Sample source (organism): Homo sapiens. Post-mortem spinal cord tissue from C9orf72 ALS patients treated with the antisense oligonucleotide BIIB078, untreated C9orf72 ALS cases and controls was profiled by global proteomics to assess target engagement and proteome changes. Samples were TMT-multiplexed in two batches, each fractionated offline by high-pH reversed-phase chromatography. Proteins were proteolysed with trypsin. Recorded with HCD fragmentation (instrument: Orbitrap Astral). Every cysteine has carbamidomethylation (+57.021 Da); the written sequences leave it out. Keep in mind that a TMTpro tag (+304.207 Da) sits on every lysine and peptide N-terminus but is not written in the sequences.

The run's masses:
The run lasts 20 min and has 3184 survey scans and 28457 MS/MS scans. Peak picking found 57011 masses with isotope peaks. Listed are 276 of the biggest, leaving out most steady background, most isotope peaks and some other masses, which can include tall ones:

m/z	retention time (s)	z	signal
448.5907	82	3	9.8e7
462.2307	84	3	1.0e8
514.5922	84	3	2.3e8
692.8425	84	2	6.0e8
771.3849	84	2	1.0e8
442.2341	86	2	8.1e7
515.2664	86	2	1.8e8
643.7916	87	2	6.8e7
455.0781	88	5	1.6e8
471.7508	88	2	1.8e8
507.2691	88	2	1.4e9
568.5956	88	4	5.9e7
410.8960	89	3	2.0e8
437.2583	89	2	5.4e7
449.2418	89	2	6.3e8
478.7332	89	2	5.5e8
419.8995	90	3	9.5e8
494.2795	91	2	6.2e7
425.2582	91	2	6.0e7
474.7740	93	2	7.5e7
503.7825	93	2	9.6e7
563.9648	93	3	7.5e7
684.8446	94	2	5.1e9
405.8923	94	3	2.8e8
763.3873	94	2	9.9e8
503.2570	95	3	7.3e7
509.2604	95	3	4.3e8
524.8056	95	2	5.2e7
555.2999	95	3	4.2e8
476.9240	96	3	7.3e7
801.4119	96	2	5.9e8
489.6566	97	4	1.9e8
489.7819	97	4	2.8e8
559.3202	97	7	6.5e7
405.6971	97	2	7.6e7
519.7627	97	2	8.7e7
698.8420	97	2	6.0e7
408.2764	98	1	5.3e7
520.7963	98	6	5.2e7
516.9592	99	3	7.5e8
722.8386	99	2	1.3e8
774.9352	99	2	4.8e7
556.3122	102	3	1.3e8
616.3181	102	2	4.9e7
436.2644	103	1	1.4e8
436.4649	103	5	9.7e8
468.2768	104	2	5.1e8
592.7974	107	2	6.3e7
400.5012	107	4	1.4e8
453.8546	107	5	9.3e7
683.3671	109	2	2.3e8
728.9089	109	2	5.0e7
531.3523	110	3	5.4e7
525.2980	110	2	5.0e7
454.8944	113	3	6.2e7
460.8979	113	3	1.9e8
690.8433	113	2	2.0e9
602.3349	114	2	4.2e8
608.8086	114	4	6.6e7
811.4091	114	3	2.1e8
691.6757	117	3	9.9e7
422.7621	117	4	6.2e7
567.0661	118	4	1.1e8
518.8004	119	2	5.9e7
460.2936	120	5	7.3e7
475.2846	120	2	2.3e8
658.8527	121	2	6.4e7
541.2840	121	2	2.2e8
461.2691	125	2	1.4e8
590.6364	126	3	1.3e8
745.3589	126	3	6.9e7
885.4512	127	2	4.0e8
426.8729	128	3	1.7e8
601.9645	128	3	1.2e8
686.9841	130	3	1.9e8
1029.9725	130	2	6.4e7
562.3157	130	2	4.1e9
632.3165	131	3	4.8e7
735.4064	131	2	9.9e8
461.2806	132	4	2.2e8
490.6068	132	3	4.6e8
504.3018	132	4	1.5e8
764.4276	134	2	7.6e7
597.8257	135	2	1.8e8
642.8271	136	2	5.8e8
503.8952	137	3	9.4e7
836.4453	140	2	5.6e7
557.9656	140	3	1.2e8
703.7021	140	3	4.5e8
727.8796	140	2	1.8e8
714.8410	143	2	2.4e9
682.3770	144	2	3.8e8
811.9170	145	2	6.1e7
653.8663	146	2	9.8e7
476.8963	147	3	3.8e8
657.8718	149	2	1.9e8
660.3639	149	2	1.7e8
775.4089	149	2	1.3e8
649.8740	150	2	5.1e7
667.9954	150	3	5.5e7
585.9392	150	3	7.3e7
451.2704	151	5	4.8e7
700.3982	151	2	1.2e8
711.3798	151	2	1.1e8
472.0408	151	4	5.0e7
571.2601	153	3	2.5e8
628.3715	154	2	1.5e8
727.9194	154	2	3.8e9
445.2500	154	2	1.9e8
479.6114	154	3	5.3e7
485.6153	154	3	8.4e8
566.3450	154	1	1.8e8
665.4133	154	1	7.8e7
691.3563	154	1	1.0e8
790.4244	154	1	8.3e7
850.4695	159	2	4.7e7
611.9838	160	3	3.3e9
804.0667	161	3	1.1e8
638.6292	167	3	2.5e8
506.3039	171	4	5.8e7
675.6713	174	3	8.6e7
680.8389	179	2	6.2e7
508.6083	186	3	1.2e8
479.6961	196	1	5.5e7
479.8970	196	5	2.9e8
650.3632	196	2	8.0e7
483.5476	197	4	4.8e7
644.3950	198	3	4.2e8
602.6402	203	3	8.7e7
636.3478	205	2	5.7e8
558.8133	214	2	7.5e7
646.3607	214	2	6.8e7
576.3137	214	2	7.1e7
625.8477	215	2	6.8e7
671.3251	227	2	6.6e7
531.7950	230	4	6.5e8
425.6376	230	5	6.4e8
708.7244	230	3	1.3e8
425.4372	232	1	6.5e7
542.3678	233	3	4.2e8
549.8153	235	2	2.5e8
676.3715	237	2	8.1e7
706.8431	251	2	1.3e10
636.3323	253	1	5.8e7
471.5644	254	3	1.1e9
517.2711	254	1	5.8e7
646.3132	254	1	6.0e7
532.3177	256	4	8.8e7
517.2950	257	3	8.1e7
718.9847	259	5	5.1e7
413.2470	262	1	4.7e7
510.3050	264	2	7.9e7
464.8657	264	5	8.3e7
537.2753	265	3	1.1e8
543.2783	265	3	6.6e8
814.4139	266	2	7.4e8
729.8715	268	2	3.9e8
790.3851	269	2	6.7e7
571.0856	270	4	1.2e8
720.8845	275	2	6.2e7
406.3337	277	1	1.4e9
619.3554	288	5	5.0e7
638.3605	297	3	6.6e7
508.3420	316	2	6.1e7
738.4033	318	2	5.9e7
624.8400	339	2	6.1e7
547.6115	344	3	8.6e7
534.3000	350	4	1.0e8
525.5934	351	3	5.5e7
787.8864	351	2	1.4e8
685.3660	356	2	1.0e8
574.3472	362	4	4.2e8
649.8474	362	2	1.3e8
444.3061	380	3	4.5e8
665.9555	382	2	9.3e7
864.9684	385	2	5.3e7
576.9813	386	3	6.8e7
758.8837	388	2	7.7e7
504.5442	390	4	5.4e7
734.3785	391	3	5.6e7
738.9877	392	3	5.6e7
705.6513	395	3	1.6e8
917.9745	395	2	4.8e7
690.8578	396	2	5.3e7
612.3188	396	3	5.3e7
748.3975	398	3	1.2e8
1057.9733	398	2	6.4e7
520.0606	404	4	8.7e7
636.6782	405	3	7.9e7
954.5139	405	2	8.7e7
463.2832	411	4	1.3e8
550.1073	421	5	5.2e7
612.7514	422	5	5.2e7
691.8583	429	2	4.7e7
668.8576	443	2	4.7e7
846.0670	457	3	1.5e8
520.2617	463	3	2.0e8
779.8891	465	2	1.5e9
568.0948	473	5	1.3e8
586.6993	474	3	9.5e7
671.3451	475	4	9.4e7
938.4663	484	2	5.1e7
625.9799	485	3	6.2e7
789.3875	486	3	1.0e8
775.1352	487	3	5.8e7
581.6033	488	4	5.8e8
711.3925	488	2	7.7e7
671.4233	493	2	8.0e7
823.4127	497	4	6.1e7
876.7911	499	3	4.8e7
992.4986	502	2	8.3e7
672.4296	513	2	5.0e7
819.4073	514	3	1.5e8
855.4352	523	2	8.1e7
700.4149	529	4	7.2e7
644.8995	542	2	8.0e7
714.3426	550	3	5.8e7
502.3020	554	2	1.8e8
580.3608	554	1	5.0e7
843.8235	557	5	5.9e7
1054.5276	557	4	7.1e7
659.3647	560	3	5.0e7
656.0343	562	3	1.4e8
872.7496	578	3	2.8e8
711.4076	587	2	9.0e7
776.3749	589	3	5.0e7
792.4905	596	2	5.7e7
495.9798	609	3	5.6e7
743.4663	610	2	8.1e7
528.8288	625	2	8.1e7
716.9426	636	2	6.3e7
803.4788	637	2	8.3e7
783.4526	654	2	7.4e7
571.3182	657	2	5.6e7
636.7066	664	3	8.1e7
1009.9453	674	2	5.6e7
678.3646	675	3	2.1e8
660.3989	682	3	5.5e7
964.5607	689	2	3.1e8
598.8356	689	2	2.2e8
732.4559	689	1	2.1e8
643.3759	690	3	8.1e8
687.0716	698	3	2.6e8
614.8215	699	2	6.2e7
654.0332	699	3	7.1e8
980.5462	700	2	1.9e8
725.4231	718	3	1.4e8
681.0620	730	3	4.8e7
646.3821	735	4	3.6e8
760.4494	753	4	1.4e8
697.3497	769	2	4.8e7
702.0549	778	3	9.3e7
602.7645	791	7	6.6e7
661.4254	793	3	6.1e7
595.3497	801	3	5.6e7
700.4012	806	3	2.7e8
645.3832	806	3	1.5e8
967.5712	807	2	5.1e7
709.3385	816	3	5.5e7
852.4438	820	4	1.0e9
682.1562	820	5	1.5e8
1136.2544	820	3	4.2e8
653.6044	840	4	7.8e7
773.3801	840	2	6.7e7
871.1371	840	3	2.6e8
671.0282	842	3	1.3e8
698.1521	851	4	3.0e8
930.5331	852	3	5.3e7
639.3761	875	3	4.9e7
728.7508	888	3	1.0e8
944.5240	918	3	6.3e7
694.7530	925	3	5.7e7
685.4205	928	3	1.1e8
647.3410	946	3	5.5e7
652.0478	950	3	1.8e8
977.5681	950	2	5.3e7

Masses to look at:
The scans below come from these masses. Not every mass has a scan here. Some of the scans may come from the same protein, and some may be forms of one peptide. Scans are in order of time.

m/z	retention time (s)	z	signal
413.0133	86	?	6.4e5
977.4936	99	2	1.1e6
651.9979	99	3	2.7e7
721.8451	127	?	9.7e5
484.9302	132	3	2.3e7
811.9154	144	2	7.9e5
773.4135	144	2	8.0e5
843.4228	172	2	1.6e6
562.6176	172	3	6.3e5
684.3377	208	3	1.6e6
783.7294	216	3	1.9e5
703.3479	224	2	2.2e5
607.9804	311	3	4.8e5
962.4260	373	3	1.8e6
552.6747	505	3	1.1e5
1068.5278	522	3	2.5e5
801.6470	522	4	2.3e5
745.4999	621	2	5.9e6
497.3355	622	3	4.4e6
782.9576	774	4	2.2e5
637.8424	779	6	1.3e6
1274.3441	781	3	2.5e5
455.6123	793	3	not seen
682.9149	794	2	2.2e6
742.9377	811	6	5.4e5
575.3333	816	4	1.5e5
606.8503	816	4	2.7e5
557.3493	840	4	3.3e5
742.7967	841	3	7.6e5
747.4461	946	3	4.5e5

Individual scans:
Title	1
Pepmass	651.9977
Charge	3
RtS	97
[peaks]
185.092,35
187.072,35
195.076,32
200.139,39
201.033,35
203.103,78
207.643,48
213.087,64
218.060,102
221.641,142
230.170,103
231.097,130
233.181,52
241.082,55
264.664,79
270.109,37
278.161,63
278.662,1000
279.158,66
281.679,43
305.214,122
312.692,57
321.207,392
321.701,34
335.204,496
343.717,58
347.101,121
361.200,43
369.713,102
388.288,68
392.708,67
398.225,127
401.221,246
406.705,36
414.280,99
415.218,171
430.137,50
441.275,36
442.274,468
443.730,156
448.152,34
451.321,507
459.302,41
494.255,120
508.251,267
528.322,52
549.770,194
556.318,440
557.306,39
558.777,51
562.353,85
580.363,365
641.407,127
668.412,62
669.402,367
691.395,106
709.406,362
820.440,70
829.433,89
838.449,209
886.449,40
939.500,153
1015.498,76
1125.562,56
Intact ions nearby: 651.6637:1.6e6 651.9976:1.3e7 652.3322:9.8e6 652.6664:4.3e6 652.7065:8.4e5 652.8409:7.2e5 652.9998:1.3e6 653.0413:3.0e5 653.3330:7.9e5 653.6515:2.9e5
Interpretation: HNLCGETEEEK
P(correct): 0.99
Protein: Glutathione S-transferase Mu 4 (GSTM4, Q03013) (or a close relative)
Interpreted peaks: y1 at 451.32; y2 at 580.36; y3 at 709.41; y4 at 838.45; y5 at 939.50; y7 at 1125.56; b1 at 442.27; b1++ at 221.64; b2 at 556.32; b2++ at 278.66; b3 at 669.40; b3++ at 335.20; b4 at 829.43; b4++ at 415.22; b5 at 886.45; b5++ at 443.73; b6 at 1015.50; b6++ at 508.25; b7++ at 558.78; y2-H2O at 562.35; y2-H2O++ at 281.68; y3-H2O at 691.40; y4-H2O at 820.44; b4-NH3++ at 406.71; b7-H2O++ at 549.77; a1 at 414.28; a2 at 528.32; a3 at 641.41; GE internal at 187.07; ET-CO internal at 203.10; ET-H2O internal at 213.09; CG internal at 218.06; ET internal at 231.10; CGE internal at 347.10; CGET internal at 448.15; tag ion at 305.21

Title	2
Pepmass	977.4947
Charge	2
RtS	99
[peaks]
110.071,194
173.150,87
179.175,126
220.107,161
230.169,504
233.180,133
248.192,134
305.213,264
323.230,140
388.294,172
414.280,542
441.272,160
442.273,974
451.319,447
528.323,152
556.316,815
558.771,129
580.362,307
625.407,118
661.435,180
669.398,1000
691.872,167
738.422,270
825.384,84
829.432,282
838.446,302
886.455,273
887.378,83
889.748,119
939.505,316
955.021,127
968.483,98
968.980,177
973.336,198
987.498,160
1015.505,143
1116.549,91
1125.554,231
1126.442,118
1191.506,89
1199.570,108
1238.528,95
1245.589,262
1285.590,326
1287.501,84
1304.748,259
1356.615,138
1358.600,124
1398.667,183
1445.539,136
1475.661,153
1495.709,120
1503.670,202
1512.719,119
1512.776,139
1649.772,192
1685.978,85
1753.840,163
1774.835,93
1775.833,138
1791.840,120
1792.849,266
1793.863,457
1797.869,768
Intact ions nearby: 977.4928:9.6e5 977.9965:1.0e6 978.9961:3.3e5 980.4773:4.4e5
Same neutral mass as scan 1, in a different charge state and at about the same time. Recurring here: that scan's b5, b6, b7++, y1, y2, y4, y5 and y7.
Interpretation: HNLCGETEEEK
P(correct): 0.99
Protein: Glutathione S-transferase Mu 4 (GSTM4, Q03013) (or a close relative)
Interpreted peaks: y1 at 451.32; y2 at 580.36; y4 at 838.45; y5 at 939.51; y7 at 1125.55; y8 at 1285.59; y9 at 1398.67; y10 at 1512.72; b1 at 442.27; b2 at 556.32; b3 at 669.40; b4 at 829.43; b5 at 886.46; b6 at 1015.51; b7 at 1116.55; b7++ at 558.77; b8 at 1245.59; b10 at 1503.67; y10-NH3 at 1495.71; b9-H2O at 1356.62; a1 at 414.28; a2 at 528.32; a6 at 987.50; parent-H2O++ at 968.48; parent-NH3++ at 968.98; Imm-H at 110.07; tag ion at 305.21

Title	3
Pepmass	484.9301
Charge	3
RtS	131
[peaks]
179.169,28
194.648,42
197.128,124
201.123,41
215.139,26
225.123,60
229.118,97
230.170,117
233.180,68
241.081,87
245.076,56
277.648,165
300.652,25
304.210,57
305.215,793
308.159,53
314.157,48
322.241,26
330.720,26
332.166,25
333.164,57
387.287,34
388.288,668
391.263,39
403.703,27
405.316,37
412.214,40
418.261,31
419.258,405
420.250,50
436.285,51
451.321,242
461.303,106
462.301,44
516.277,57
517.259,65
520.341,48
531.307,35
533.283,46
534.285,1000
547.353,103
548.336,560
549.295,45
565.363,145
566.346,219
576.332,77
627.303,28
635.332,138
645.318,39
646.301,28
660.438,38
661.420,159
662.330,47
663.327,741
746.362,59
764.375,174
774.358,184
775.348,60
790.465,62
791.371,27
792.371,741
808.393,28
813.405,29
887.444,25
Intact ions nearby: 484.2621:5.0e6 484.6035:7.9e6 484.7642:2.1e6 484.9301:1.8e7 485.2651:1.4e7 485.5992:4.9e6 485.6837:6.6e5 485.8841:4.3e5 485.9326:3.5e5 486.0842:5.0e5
Interpretation: NDEELN(-nh3)K
P(correct): 0.70
Protein: Histone H2AX (H2AX, P16104) (or a close relative), if the peptide is right
Interpreted peaks: y1 at 451.32; y2 at 548.34; y3 at 661.42; y4 at 790.47; b1 at 419.26; b2 at 534.29; b3 at 663.33; b4 at 792.37; y2-NH3 at 531.31; b2-H2O at 516.28; b2-NH3 at 517.26; b3-H2O at 645.32; b3-NH3 at 646.30; b4-H2O at 774.36; b4-NH3 at 775.35; b5-H2O at 887.44; a1 at 391.26; a3 at 635.33; a4 at 764.38; DE internal at 245.08; tag ion at 305.22

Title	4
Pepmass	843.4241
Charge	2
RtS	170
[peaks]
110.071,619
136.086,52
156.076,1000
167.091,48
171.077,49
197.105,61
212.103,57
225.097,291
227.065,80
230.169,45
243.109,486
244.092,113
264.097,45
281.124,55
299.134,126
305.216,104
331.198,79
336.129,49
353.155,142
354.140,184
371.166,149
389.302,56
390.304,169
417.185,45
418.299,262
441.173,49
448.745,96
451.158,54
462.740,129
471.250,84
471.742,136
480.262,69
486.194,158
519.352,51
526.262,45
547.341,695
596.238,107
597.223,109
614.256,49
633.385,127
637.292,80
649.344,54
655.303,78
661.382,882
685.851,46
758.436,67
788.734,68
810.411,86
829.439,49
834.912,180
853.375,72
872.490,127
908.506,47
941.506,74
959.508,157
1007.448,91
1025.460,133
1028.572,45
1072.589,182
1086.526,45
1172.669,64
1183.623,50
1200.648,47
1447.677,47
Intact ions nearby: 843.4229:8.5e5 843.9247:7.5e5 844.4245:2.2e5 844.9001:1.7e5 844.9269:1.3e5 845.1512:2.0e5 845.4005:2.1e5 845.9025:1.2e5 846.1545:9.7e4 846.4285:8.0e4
Interpretation: IENPNSLQDQSH
P(correct): 0.99
Protein: Ankyrin-2 (ANK2, Q01484)
Interpreted peaks: y1 at 156.08; y2 at 243.11; y3 at 371.17; y4 at 486.19; y5 at 614.26; y9 at 1025.46; b1 at 418.30; b2 at 547.34; b3 at 661.38; b4 at 758.44; b5 at 872.49; b6 at 959.51; b7 at 1072.59; b8 at 1200.65; y2-H2O at 225.10; y3-H2O at 353.16; y3-NH3 at 354.14; y5-H2O at 596.24; y5-NH3 at 597.22; y9-H2O at 1007.45; b6-H2O at 941.51; b8-NH3 at 1183.62; a1 at 390.30; a2 at 519.35; a3 at 633.39; parent-NH3++ at 834.91; NP internal at 212.10; EN internal at 244.09; PNS-H2O internal at 281.12; PNS internal at 299.13; PNSLQD internal at 655.30; Imm-H at 110.07; tag ion at 305.22

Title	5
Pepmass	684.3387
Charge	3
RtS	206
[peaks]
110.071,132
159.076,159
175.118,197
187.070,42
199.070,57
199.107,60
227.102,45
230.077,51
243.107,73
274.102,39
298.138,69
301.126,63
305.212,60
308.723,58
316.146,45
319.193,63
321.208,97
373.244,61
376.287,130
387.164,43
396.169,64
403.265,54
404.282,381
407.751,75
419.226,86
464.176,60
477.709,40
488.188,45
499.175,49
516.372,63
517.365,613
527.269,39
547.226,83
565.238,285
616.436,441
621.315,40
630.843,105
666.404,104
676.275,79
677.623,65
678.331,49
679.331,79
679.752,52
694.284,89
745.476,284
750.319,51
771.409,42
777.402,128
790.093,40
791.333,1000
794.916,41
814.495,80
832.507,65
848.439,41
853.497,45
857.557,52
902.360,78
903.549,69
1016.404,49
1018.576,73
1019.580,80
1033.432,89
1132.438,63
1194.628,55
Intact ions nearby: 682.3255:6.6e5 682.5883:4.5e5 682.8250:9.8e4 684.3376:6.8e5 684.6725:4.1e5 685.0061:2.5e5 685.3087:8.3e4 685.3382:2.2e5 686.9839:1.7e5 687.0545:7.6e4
Interpretation: VIVESADNQPETCER
P(correct): 0.99
Protein: Ankyrin-2 (ANK2, Q01484)
Interpreted peaks: y1 at 175.12; y4 at 565.24; y5 at 694.28; y6 at 791.33; y6++ at 396.17; y8 at 1033.43; b1 at 404.28; b2 at 517.37; b3 at 616.44; b4 at 745.48; b5 at 832.51; b6 at 903.55; b7 at 1018.58; y4-H2O at 547.23; y5-H2O at 676.28; y6-H2O++ at 387.16; y7-NH3 at 902.36; y8-NH3 at 1016.40; b5-H2O at 814.50; a1 at 376.29; parent-H2O+++ at 678.33; SA internal at 159.08; AD internal at 187.07; PE-CO internal at 199.11; PE internal at 227.10; DN internal at 230.08; NQ internal at 243.11; SAD internal at 274.10; tag ion at 305.21; b7 13C at 1019.58

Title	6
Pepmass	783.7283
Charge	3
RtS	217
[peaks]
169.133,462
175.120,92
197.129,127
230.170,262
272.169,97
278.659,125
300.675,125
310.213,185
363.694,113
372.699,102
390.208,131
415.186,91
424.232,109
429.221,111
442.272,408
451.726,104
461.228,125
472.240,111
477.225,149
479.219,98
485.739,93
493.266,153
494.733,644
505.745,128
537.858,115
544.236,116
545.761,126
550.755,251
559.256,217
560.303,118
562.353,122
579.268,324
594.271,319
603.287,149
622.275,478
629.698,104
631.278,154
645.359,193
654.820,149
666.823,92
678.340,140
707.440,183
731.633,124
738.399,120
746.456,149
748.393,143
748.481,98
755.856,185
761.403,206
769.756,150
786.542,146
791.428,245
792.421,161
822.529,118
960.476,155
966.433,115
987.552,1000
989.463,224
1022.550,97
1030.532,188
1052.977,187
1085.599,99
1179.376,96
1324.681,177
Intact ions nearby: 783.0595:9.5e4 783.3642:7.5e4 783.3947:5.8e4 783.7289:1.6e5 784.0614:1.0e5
Interpretation: HTGSGEDESGVPVLVTSESR as its M+2 isotope
P(correct): 0.99
Protein: Ankyrin-2 (ANK2, Q01484)
Interpreted peaks: y1 at 175.12; y5 at 579.27; y6 at 678.34; y7 at 791.43; y9 at 987.55; b1 at 442.27; b2++ at 272.17; b3++ at 300.68; b5++ at 372.70; b7++ at 494.73; b8++ at 559.26; b10++ at 631.28; b5-H2O++ at 363.69; b7-H2O++ at 485.74; b10-H2O++ at 622.28; PVL internal at 310.21

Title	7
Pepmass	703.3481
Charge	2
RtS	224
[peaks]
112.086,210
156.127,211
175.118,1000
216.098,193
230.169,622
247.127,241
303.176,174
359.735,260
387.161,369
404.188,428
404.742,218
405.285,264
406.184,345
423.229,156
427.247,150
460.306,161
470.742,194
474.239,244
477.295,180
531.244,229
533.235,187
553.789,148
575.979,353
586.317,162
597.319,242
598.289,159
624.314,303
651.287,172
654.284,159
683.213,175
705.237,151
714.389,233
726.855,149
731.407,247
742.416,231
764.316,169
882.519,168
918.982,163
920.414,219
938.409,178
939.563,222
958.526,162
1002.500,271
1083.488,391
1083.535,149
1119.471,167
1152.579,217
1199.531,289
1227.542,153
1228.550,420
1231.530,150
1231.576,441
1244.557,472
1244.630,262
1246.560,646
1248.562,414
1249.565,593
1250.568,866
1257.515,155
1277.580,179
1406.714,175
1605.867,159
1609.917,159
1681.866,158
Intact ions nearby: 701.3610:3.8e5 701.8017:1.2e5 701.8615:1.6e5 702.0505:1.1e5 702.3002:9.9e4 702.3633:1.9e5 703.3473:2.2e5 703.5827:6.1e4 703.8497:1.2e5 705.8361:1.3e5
Interpretation: YEYLEGGDR
P(correct): 0.95
Protein: Hepatocyte growth factor activator serine protease (HGFAC, Q04756)
Interpreted peaks: y1 at 175.12; y4 at 404.19; y5 at 533.24; y8 at 938.41; b2 at 597.32; b5 at 1002.50; b8 at 1231.58; y4-NH3 at 387.16; y8-H2O at 920.41; Imm-R-NH3 at 112.09

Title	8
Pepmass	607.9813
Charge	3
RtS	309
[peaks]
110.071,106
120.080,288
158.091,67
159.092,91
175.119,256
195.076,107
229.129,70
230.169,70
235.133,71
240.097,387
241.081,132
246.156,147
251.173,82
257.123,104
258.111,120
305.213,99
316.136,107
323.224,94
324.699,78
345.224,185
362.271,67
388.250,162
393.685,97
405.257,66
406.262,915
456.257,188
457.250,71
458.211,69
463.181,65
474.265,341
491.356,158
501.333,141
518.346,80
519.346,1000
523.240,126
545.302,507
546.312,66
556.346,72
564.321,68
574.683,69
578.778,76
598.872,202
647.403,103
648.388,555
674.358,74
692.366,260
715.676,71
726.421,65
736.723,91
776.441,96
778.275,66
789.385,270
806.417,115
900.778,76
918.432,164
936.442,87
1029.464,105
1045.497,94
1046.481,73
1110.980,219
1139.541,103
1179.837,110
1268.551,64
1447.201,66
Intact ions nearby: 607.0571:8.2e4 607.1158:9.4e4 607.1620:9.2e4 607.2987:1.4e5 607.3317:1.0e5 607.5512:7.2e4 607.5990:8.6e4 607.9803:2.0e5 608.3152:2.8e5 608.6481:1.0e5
Interpretation: TLEQQEN(-nh3)FAEVAR
P(correct): 0.60
Not ruled out: TLEQQ(-nh3)ENFAEVAR (0.10)
Protein: Ankyrin-2 (ANK2, Q01484), if the peptide is right
Interpreted peaks, taking the likeliest candidate: y1 at 175.12; y2 at 246.16; y3 at 345.22; y4 at 474.27; y5 at 545.30; y6 at 692.37; y7 at 789.39; y8 at 918.43; y9 at 1046.48; b1 at 406.26; b2 at 519.35; b3 at 648.39; b4 at 776.44; y1-NH3 at 158.09; y2-NH3 at 229.13; y4-H2O at 456.26; y6-H2O at 674.36; y9-NH3 at 1029.46; y10-H2O++ at 578.78; b2-H2O at 501.33; a2 at 491.36; QQ internal at 257.12; Imm-F at 120.08; tag ion at 305.21

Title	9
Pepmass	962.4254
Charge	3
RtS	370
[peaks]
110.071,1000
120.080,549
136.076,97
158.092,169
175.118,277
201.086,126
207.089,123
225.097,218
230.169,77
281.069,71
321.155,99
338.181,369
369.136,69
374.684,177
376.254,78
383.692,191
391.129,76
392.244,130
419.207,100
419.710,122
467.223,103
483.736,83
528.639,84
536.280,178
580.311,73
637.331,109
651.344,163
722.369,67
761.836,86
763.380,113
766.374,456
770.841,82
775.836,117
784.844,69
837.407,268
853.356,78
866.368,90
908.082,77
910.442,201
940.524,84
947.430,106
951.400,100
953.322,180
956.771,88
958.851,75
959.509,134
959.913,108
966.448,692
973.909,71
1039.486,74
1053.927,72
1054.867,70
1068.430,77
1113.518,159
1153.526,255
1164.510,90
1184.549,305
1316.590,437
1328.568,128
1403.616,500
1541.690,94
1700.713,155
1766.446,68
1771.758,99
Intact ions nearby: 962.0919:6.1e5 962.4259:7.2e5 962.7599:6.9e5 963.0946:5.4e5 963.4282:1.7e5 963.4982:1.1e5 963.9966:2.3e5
Interpretation: ACTEAEFACHSYNECVALEYR as its M+1 isotope
P(correct): 0.99
Protein: Basement membrane-specific heparan sulfate proteoglycan core protein (HSPG2, P98160)
Interpreted peaks: y1 at 175.12; y2 at 338.18; y3 at 467.22; y4 at 580.31; y5 at 651.34; y7 at 910.44; y8 at 1039.49; y9 at 1153.53; y10 at 1316.59; y11 at 1403.62; y12++ at 770.84; y13 at 1700.71; y14 at 1771.76; y15++ at 959.91; b1 at 376.25; b2 at 536.28; b3 at 637.33; b4 at 766.37; b5 at 837.41; b6 at 966.45; b7 at 1113.52; b8 at 1184.55; b11++ at 784.84; b12++ at 866.37; y1-NH3 at 158.09; y2-NH3 at 321.16; y12-H2O++ at 761.84; y15-NH3++ at 951.40; b11-H2O++ at 775.84; EA internal at 201.09; HS-H2O internal at 207.09; HS internal at 225.10; ACH internal at 369.14; CTE internal at 391.13; Imm-H at 110.07; Imm-F at 120.08; Imm-Y at 136.08

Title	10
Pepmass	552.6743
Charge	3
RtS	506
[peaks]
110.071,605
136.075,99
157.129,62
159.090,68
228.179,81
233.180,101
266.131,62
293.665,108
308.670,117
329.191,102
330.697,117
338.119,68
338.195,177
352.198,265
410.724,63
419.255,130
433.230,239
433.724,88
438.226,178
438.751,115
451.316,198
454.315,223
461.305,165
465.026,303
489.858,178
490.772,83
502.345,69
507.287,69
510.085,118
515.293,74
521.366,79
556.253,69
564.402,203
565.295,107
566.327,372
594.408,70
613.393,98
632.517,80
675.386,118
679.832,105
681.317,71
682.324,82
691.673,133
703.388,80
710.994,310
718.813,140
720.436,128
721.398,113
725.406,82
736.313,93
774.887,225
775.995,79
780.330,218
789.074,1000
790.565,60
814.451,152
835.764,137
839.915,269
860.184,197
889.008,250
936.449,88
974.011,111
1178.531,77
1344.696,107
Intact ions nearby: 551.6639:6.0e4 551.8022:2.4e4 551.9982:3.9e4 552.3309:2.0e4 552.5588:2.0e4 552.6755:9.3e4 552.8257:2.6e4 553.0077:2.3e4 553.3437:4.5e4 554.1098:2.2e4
Interpretation: NFHYLLIK
P(correct): 0.98
Protein: C-C motif chemokine 19 (CCL19, Q99731)
Interpreted peaks: y1 at 451.32; y2 at 564.40; y4 at 790.57; b1 at 419.26; b2 at 566.33; b3 at 703.39; b3++ at 352.20; b4++ at 433.72; a3 at 675.39; Imm-H at 110.07; Imm-Y at 136.08

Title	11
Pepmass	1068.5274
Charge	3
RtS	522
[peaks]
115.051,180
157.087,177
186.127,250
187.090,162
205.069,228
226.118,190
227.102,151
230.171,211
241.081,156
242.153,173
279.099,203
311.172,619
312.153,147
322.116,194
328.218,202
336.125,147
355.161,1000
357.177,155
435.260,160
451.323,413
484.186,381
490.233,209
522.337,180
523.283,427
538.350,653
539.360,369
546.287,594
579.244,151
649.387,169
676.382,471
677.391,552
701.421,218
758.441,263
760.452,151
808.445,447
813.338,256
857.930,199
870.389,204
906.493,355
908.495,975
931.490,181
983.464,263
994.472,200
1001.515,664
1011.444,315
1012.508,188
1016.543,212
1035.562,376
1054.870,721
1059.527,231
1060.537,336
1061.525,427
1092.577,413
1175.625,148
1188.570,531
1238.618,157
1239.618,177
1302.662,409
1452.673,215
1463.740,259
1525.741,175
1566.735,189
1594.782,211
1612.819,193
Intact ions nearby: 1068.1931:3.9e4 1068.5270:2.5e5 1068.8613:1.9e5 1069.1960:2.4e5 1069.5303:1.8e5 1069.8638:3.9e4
Interpretation: EEIMVQGM(ox)PQEPVNIEEGDGYSK
P(correct): 0.90
Protein: Ankyrin-2 (ANK2, Q01484)
Interpreted peaks: y1 at 451.32; y2 at 538.35; y3 at 701.42; y4 at 758.44; y7 at 1059.53; y8 at 1188.57; b3 at 676.38; b5 at 906.49; b8 at 1238.62; b10 at 1463.74; y12-NH3 at 1594.78; b6-H2O at 1016.54; PVN internal at 311.17; PQE internal at 355.16; NIE internal at 357.18; b8 13C at 1239.62

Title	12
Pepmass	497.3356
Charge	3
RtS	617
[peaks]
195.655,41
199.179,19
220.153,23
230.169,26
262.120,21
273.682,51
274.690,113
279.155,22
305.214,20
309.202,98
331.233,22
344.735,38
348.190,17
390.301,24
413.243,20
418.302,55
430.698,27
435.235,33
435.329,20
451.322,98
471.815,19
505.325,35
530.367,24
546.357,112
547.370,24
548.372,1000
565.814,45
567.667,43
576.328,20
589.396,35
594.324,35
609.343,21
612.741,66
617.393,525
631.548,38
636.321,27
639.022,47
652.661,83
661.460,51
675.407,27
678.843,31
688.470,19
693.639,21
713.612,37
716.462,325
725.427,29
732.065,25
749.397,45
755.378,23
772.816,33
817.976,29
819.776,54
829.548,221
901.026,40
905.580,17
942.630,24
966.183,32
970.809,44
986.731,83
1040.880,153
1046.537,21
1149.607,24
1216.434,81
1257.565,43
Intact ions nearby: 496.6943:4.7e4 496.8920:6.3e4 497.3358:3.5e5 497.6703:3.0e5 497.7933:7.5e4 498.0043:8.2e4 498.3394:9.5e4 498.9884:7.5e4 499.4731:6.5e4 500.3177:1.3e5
Interpretation: IQAVLLPK
P(correct): 0.99
Protein: Histone H2AX (H2AX, P16104) (or a close relative)
Interpreted peaks: y1 at 451.32; y2 at 548.37; y2++ at 274.69; y3 at 661.46; y3++ at 331.23; b1 at 418.30; b2 at 546.36; b3 at 617.39; b4 at 716.46; b5 at 829.55; b6 at 942.63; y2-H2O at 530.37; a1 at 390.30; a3 at 589.40; a4 at 688.47; tag ion at 305.21

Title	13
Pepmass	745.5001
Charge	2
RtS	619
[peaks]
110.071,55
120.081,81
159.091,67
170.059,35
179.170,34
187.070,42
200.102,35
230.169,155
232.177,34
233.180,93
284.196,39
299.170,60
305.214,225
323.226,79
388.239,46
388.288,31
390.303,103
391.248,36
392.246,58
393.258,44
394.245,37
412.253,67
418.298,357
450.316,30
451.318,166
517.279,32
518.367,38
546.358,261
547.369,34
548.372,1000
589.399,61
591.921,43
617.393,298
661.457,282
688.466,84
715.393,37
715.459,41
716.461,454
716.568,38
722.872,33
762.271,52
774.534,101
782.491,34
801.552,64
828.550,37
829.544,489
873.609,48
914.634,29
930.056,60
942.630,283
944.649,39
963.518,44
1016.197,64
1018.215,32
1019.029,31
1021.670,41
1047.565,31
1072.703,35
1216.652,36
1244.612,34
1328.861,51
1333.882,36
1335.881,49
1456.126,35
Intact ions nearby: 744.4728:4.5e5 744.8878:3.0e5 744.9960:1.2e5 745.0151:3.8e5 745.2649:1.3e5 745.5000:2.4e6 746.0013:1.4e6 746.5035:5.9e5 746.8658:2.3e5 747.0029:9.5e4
Same neutral mass as scan 12, at another charge and at about the same time. The peaks in common include scan 12's b2, b3, b4, b5, b6, y1, y2 and y3.
Interpretation: IQAVLLPK
P(correct): 0.99
Protein: Histone H2AX (H2AX, P16104) (or a close relative)
Interpreted peaks: y1 at 451.32; y2 at 548.37; y3 at 661.46; y4 at 774.53; y5 at 873.61; y6 at 944.65; y7 at 1072.70; b1 at 418.30; b2 at 546.36; b3 at 617.39; b4 at 716.46; b5 at 829.54; b6 at 942.63; b7-H2O at 1021.67; a1 at 390.30; a2 at 518.37; a3 at 589.40; a4 at 688.47; a5 at 801.55; a6 at 914.63; QA internal at 200.10; AVL internal at 284.20; QAV internal at 299.17; QAVL internal at 412.25; tag ion at 305.21

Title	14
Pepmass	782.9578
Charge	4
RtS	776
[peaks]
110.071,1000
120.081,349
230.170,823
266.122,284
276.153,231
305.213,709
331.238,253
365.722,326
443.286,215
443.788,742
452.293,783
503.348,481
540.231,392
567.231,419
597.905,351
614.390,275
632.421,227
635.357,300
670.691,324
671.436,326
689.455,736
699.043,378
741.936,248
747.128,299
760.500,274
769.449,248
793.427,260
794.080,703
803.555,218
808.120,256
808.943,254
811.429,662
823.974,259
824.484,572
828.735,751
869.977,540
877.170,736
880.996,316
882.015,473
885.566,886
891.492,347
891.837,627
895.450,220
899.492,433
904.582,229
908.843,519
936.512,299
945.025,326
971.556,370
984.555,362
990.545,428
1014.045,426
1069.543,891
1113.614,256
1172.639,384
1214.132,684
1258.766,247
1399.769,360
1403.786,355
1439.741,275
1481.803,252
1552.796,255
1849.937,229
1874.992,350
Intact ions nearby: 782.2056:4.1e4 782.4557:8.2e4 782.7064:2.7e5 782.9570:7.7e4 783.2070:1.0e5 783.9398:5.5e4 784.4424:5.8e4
Interpretation: VVSVLTVVHQDWLNGKEYK as its M+2 isotope
P(correct): 0.70
Protein: Immunoglobulin heavy constant gamma 2 (IGHG2, P01859), if the peptide is right
Interpreted peaks: y2 at 614.39; y9++ at 881.00; y10++ at 945.03; b2 at 503.35; b4 at 689.46; y10-NH3++ at 936.51; b4-H2O at 671.44; b6-H2O at 885.57; b13-H2O++ at 882.02; Imm-H at 110.07; tag ion at 305.21

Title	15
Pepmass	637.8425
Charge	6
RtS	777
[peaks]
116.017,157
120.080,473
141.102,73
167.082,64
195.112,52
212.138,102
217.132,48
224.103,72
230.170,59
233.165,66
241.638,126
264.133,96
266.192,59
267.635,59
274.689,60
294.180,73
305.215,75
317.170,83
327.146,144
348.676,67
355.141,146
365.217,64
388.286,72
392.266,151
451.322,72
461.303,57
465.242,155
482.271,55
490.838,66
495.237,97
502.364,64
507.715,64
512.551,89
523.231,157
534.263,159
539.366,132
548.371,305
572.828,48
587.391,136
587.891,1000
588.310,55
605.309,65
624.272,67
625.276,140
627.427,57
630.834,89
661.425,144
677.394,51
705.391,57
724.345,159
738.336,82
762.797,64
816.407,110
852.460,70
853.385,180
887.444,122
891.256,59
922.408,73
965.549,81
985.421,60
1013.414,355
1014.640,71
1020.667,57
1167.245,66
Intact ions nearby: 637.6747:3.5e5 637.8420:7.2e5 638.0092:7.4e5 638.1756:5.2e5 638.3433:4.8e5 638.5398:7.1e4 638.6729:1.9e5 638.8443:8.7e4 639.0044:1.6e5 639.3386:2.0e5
Interpretation: CCVECPPCPAPPVAGPSVFLFPPKPK as its M+1 isotope
P(correct): 0.90
Protein: Immunoglobulin heavy constant gamma 2 (IGHG2, P01859)
Interpreted peaks: y1 at 451.32; y2 at 548.37; y2++ at 274.69; y3++ at 490.84; y4++ at 539.37; y5++ at 587.89; y5+++ at 392.27; y6++ at 661.43; y16+++ at 762.80; b1 at 465.24; b2 at 625.28; b3 at 724.35; b4 at 853.39; b5 at 1013.41; a5 at 985.42; PP internal at 195.11; PPV internal at 294.18; CPP internal at 355.14; APPV internal at 365.22; PPCPA internal at 523.23; Imm-F at 120.08; tag ion at 305.22

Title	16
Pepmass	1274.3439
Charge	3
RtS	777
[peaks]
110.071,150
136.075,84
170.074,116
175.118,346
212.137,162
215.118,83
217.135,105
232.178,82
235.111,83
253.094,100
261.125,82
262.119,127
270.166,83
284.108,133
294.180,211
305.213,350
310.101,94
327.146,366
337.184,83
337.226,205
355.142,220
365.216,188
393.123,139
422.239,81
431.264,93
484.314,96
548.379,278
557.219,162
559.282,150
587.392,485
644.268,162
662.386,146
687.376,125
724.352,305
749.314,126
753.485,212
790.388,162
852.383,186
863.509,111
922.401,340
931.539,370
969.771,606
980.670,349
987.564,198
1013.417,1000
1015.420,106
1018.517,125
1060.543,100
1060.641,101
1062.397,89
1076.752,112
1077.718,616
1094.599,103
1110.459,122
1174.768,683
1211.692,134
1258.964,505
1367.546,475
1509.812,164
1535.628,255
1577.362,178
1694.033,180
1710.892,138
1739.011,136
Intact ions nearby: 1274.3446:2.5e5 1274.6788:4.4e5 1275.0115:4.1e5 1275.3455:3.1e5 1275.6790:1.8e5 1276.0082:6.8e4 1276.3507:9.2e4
Interpretation: CCVECPPCPAPPVAGPSVFLFPPKPK
P(correct): 0.90
Protein: Immunoglobulin heavy constant gamma 2 (IGHG2, P01859)
Interpreted peaks: y2 at 548.38; y3 at 980.67; y4 at 1077.72; y5 at 1174.77; b3 at 724.35; b5 at 1013.42; b6 at 1110.46; b8 at 1367.55; b10 at 1535.63; PPV internal at 294.18; CPP internal at 355.14; APPV internal at 365.22; PPVAG internal at 422.24; tag ion at 305.21

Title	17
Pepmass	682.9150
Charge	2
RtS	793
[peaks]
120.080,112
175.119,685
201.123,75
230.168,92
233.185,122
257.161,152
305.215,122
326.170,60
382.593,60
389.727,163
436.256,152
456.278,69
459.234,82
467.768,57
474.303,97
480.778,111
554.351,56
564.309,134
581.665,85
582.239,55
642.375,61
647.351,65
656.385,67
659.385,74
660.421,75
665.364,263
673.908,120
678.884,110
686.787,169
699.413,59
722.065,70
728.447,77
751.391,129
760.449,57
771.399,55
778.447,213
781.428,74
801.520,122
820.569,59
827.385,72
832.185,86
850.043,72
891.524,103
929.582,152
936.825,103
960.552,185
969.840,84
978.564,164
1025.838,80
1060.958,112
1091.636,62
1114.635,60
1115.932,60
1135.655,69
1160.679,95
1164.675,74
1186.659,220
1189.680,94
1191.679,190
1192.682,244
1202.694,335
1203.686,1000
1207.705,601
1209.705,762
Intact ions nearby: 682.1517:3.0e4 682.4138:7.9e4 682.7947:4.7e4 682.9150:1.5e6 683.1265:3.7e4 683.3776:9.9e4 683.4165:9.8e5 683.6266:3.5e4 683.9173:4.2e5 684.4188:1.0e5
Interpretation: MQTLLSLVR
P(correct): 0.99
Protein: Hypoxanthine-guanine phosphoribosyltransferase (HPRT1, P00492)
Interpreted peaks: y1 at 175.12; y4 at 474.30; y7 at 801.52; y8 at 929.58; b1 at 436.26; b2 at 564.31; b3 at 665.36; b4 at 778.45; b5 at 891.52; b6 at 978.56; b7 at 1091.64; y2-NH3 at 257.16; b3-H2O at 647.35; b6-H2O at 960.55; parent-H2O++ at 673.91; tag ion at 305.22

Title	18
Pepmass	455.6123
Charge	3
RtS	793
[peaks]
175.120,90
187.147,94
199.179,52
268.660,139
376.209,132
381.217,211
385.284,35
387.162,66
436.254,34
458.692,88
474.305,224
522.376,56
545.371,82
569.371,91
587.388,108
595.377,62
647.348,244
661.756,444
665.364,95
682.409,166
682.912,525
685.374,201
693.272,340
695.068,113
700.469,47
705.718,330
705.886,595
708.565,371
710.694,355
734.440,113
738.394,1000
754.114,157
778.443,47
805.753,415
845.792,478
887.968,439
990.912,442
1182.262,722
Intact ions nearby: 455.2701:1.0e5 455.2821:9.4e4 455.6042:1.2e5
The same neutral mass as scan 17, at another charge and at about the same time. Recurring here: that scan's b1, b3, b4, y1 and y4.
Interpretation: MQTLLSLVR
P(correct): 0.75
Protein: Hypoxanthine-guanine phosphoribosyltransferase (HPRT1, P00492), if the peptide is right
Interpreted peaks: y1 at 175.12; y4 at 474.31; y5 at 587.39; y6 at 700.47; b1 at 436.25; b3 at 665.36; b4 at 778.44; y5-H2O at 569.37; b3-H2O at 647.35

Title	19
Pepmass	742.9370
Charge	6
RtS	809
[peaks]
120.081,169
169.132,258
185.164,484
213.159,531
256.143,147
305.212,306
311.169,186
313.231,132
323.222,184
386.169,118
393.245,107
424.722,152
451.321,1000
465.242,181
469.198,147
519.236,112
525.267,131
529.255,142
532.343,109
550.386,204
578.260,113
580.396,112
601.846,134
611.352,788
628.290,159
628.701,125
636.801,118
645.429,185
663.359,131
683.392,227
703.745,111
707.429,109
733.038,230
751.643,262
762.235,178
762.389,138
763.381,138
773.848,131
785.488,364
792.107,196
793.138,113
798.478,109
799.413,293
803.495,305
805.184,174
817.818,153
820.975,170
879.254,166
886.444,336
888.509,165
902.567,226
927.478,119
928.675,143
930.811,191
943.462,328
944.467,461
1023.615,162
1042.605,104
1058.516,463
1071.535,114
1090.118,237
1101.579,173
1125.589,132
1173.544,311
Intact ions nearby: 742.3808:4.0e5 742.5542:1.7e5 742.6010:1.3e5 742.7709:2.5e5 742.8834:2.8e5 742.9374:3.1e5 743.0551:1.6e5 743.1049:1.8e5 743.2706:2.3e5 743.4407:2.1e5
Interpretation: IGGIGTVPVGRVETGVLKP(ox)GMVVTFAPVNVTTEVK as its M+2 isotope
P(correct): 0.40
Not ruled out: IGGIGTVPVGRVETGVLKPGM(ox)VVTFAPVNVTTEVK as its M+2 isotope (0.15)
Protein: Elongation factor 1-alpha 1 (EEF1A1, P68104) (or a close relative), if the peptide is right
Interpreted peaks, taking the likeliest candidate: y1 at 451.32; y2 at 550.39; b3 at 532.34; b4 at 645.43; b6 at 803.50; b7 at 902.57; b14++ at 820.98; b6-H2O at 785.49; Imm-F at 120.08; tag ion at 305.21

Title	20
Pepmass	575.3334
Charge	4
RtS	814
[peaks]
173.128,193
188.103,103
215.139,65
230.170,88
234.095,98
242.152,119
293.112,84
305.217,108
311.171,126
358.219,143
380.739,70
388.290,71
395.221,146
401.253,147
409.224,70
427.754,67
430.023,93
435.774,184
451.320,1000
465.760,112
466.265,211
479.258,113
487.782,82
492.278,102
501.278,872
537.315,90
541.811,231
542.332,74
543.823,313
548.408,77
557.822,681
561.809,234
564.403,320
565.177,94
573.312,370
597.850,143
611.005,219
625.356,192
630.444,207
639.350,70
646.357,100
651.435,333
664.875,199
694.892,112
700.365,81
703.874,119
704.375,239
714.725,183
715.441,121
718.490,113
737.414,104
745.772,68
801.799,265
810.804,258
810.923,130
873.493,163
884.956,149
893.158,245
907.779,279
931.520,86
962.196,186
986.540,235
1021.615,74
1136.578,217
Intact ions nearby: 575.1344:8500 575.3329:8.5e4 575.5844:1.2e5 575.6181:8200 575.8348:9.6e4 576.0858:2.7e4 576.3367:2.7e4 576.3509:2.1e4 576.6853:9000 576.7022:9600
Interpretation: MHPFLAIYELQSLK
P(correct): 0.99
Protein: Phospholipase D2 (PLD2, O14939)
Interpreted peaks: y1 at 451.32; y2 at 564.40; y3 at 651.44; y6 at 1021.62; b2 at 573.31; b4++ at 409.22; b5++ at 465.76; b6++ at 501.28; b7++ at 557.82; b8++ at 639.35; b9++ at 703.87; b6-H2O++ at 492.28; PFLAI internal at 542.33

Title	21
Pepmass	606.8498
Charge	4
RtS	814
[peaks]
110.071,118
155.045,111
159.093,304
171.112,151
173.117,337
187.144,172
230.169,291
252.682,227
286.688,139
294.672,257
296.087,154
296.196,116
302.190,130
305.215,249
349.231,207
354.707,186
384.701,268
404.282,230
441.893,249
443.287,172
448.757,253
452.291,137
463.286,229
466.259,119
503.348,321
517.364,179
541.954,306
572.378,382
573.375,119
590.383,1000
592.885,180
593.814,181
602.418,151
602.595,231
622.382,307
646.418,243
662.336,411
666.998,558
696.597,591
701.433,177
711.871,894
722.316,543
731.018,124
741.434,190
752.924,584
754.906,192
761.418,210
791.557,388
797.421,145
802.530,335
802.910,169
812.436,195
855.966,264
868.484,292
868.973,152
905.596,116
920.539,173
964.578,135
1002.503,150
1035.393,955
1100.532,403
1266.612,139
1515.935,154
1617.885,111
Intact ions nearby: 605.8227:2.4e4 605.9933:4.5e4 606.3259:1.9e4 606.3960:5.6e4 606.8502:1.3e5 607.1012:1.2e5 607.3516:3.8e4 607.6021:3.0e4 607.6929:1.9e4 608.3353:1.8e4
Interpretation: VVSVLTVVHQDWLNGK, carrying a sodium ion in place of a proton (+21.982 Da) at an undetermined site
P(correct): 0.90
Protein: Immunoglobulin heavy constant gamma 2 (IGHG2, P01859)
Interpreted peaks: y3 at 622.38; y7++ at 593.81; y8++ at 662.34; y8+++ at 441.89; y9++ at 711.87; y10++ at 761.42; y12++ at 868.48; b1 at 404.28; b2 at 503.35; b3 at 590.38; b5 at 802.53; b3-H2O at 572.38; parent-NH3++++ at 602.60; Imm-H at 110.07; Imm-W at 159.09; tag ion at 305.22

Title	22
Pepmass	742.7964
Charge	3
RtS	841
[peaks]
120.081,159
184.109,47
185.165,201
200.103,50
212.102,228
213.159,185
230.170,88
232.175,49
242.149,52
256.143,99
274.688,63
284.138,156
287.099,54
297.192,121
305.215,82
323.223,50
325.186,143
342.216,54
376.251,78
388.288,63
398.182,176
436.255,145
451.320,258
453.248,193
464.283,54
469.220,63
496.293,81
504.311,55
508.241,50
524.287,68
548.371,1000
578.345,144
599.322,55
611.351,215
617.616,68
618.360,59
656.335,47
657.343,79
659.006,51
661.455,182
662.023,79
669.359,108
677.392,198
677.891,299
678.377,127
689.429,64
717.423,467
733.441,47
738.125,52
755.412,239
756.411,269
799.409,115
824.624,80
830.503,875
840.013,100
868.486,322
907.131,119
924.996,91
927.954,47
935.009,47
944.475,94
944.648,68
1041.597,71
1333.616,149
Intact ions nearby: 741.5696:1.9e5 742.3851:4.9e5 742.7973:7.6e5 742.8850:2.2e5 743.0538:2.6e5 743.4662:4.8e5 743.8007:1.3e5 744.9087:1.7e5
Compared with scan 13, the neutral mass is about 736.38 Da heavier. Recurring here: scan 13's y1, y2, y3 and y6.
Interpretation: AQGGVLPNIQAVLLPK
P(correct): 0.99
Protein: Histone H2AX (H2AX, P16104) (or a close relative)
Interpreted peaks: y1 at 451.32; y2 at 548.37; y2++ at 274.69; y3 at 661.46; y6 at 944.65; b1 at 376.25; b2 at 504.31; b4 at 618.36; b5 at 717.42; b6 at 830.50; b8 at 1041.60; a5 at 689.43; LPN internal at 325.19; PNIQ internal at 453.25; tag ion at 305.22

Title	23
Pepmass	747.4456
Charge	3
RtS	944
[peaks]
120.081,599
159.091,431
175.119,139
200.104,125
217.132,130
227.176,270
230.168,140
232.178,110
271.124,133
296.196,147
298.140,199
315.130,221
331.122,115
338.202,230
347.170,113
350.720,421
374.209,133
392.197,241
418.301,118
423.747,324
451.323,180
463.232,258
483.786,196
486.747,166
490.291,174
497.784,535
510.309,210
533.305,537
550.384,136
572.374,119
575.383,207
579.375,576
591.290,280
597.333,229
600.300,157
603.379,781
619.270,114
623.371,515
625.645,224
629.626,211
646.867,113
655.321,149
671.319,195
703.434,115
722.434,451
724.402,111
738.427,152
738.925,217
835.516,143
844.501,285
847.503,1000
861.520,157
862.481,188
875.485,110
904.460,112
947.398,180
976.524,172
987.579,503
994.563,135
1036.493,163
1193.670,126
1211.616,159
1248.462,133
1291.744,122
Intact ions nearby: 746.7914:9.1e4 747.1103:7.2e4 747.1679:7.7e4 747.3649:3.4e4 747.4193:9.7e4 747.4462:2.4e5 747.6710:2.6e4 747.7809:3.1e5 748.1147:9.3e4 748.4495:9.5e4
Interpretation: QGIPFFAQVLLVDGK
P(correct): 0.99
Protein: Pregnancy zone protein (PZP, P20742)
Interpreted peaks: y1 at 451.32; y3 at 623.37; y4 at 722.43; y5 at 835.52; b2 at 490.29; b3 at 603.38; b5 at 847.50; b6 at 994.56; b8 at 1193.67; y8-H2O++ at 579.38; a3 at 575.38; FAQ internal at 347.17; PFF internal at 392.20; PFFA internal at 463.23; PFFAQ internal at 591.29; Imm-F at 120.08

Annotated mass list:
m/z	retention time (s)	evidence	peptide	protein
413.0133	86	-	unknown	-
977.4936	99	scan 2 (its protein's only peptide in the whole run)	HNLCGETEEEK	GSTM4 (or a close relative) (rests on one peptide)
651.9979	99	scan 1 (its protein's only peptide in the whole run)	HNLCGETEEEK	GSTM4 (or a close relative) (rests on one peptide)
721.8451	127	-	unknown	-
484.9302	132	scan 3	NDEELN(-nh3)K (uncertain)	H2AX (or a close relative), if the peptide is right
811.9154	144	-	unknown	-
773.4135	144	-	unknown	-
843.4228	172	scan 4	IENPNSLQDQSH	ANK2
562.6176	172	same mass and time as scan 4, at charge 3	IENPNSLQDQSH	ANK2
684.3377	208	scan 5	VIVESADNQPETCER	ANK2
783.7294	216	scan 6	HTGSGEDESGVPVLVTSESR as its M+2 isotope	ANK2
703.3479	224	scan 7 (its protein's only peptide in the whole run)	YEYLEGGDR	HGFAC (rests on one peptide)
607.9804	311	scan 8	TLEQQEN(-nh3)FAEVAR (uncertain)	ANK2, if the peptide is right
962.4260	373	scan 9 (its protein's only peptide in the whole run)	ACTEAEFACHSYNECVALEYR as its M+1 isotope	HSPG2 (rests on one peptide)
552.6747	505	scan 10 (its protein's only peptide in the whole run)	NFHYLLIK	CCL19 (rests on one peptide)
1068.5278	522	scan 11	EEIMVQGM(ox)PQEPVNIEEGDGYSK	ANK2
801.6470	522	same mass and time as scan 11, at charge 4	EEIMVQGM(ox)PQEPVNIEEGDGYSK	ANK2
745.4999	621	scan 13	IQAVLLPK	H2AX (or a close relative)
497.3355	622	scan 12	IQAVLLPK	H2AX (or a close relative)
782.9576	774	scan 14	VVSVLTVVHQDWLNGKEYK as its M+2 isotope (uncertain)	IGHG2, if the peptide is right
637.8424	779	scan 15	CCVECPPCPAPPVAGPSVFLFPPKPK as its M+1 isotope	IGHG2
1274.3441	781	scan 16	CCVECPPCPAPPVAGPSVFLFPPKPK	IGHG2
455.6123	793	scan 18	MQTLLSLVR (uncertain)	HPRT1, if the peptide is right
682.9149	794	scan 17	MQTLLSLVR	HPRT1
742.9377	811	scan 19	IGGIGTVPVGRVETGVLKP(ox)GMVVTFAPVNVTTEVK as its M+2 isotope (only a guess)	EEF1A1 (or a close relative), if the peptide is right
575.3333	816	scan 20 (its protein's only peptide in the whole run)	MHPFLAIYELQSLK	PLD2 (rests on one peptide)
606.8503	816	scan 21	VVSVLTVVHQDWLNGK with a sodium ion in place of a proton (+21.982 Da) (unlocalised)	IGHG2
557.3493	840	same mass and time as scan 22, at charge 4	AQGGVLPNIQAVLLPK	H2AX (or a close relative)
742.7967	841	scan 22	AQGGVLPNIQAVLLPK	H2AX (or a close relative)
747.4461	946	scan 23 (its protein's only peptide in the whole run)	QGIPFFAQVLLVDGK	PZP (rests on one peptide)

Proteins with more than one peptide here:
- Scans 4, 5, 6 and 11: 4 peptides of Ankyrin-2 (ANK2, Q01484). These scans cover residues 2639-2658, 3603-3614, 3847-3861 and 3916-3938 of its 3957 residues. Scan 8 may belong here too.
- Scans 12, 13 and 22: 2 peptides of Histone H2AX (H2AX, P16104). These scans cover residues 104-119 of its 143 residues. Each could also come from a close relative. Scan 3 may belong here too.
- Scans 15, 16 and 21: 2 peptides of Immunoglobulin heavy constant gamma 2 (IGHG2, P01859). These scans cover residues 102-127 and 181-196 of its 395 residues. Scan 14 may belong here too.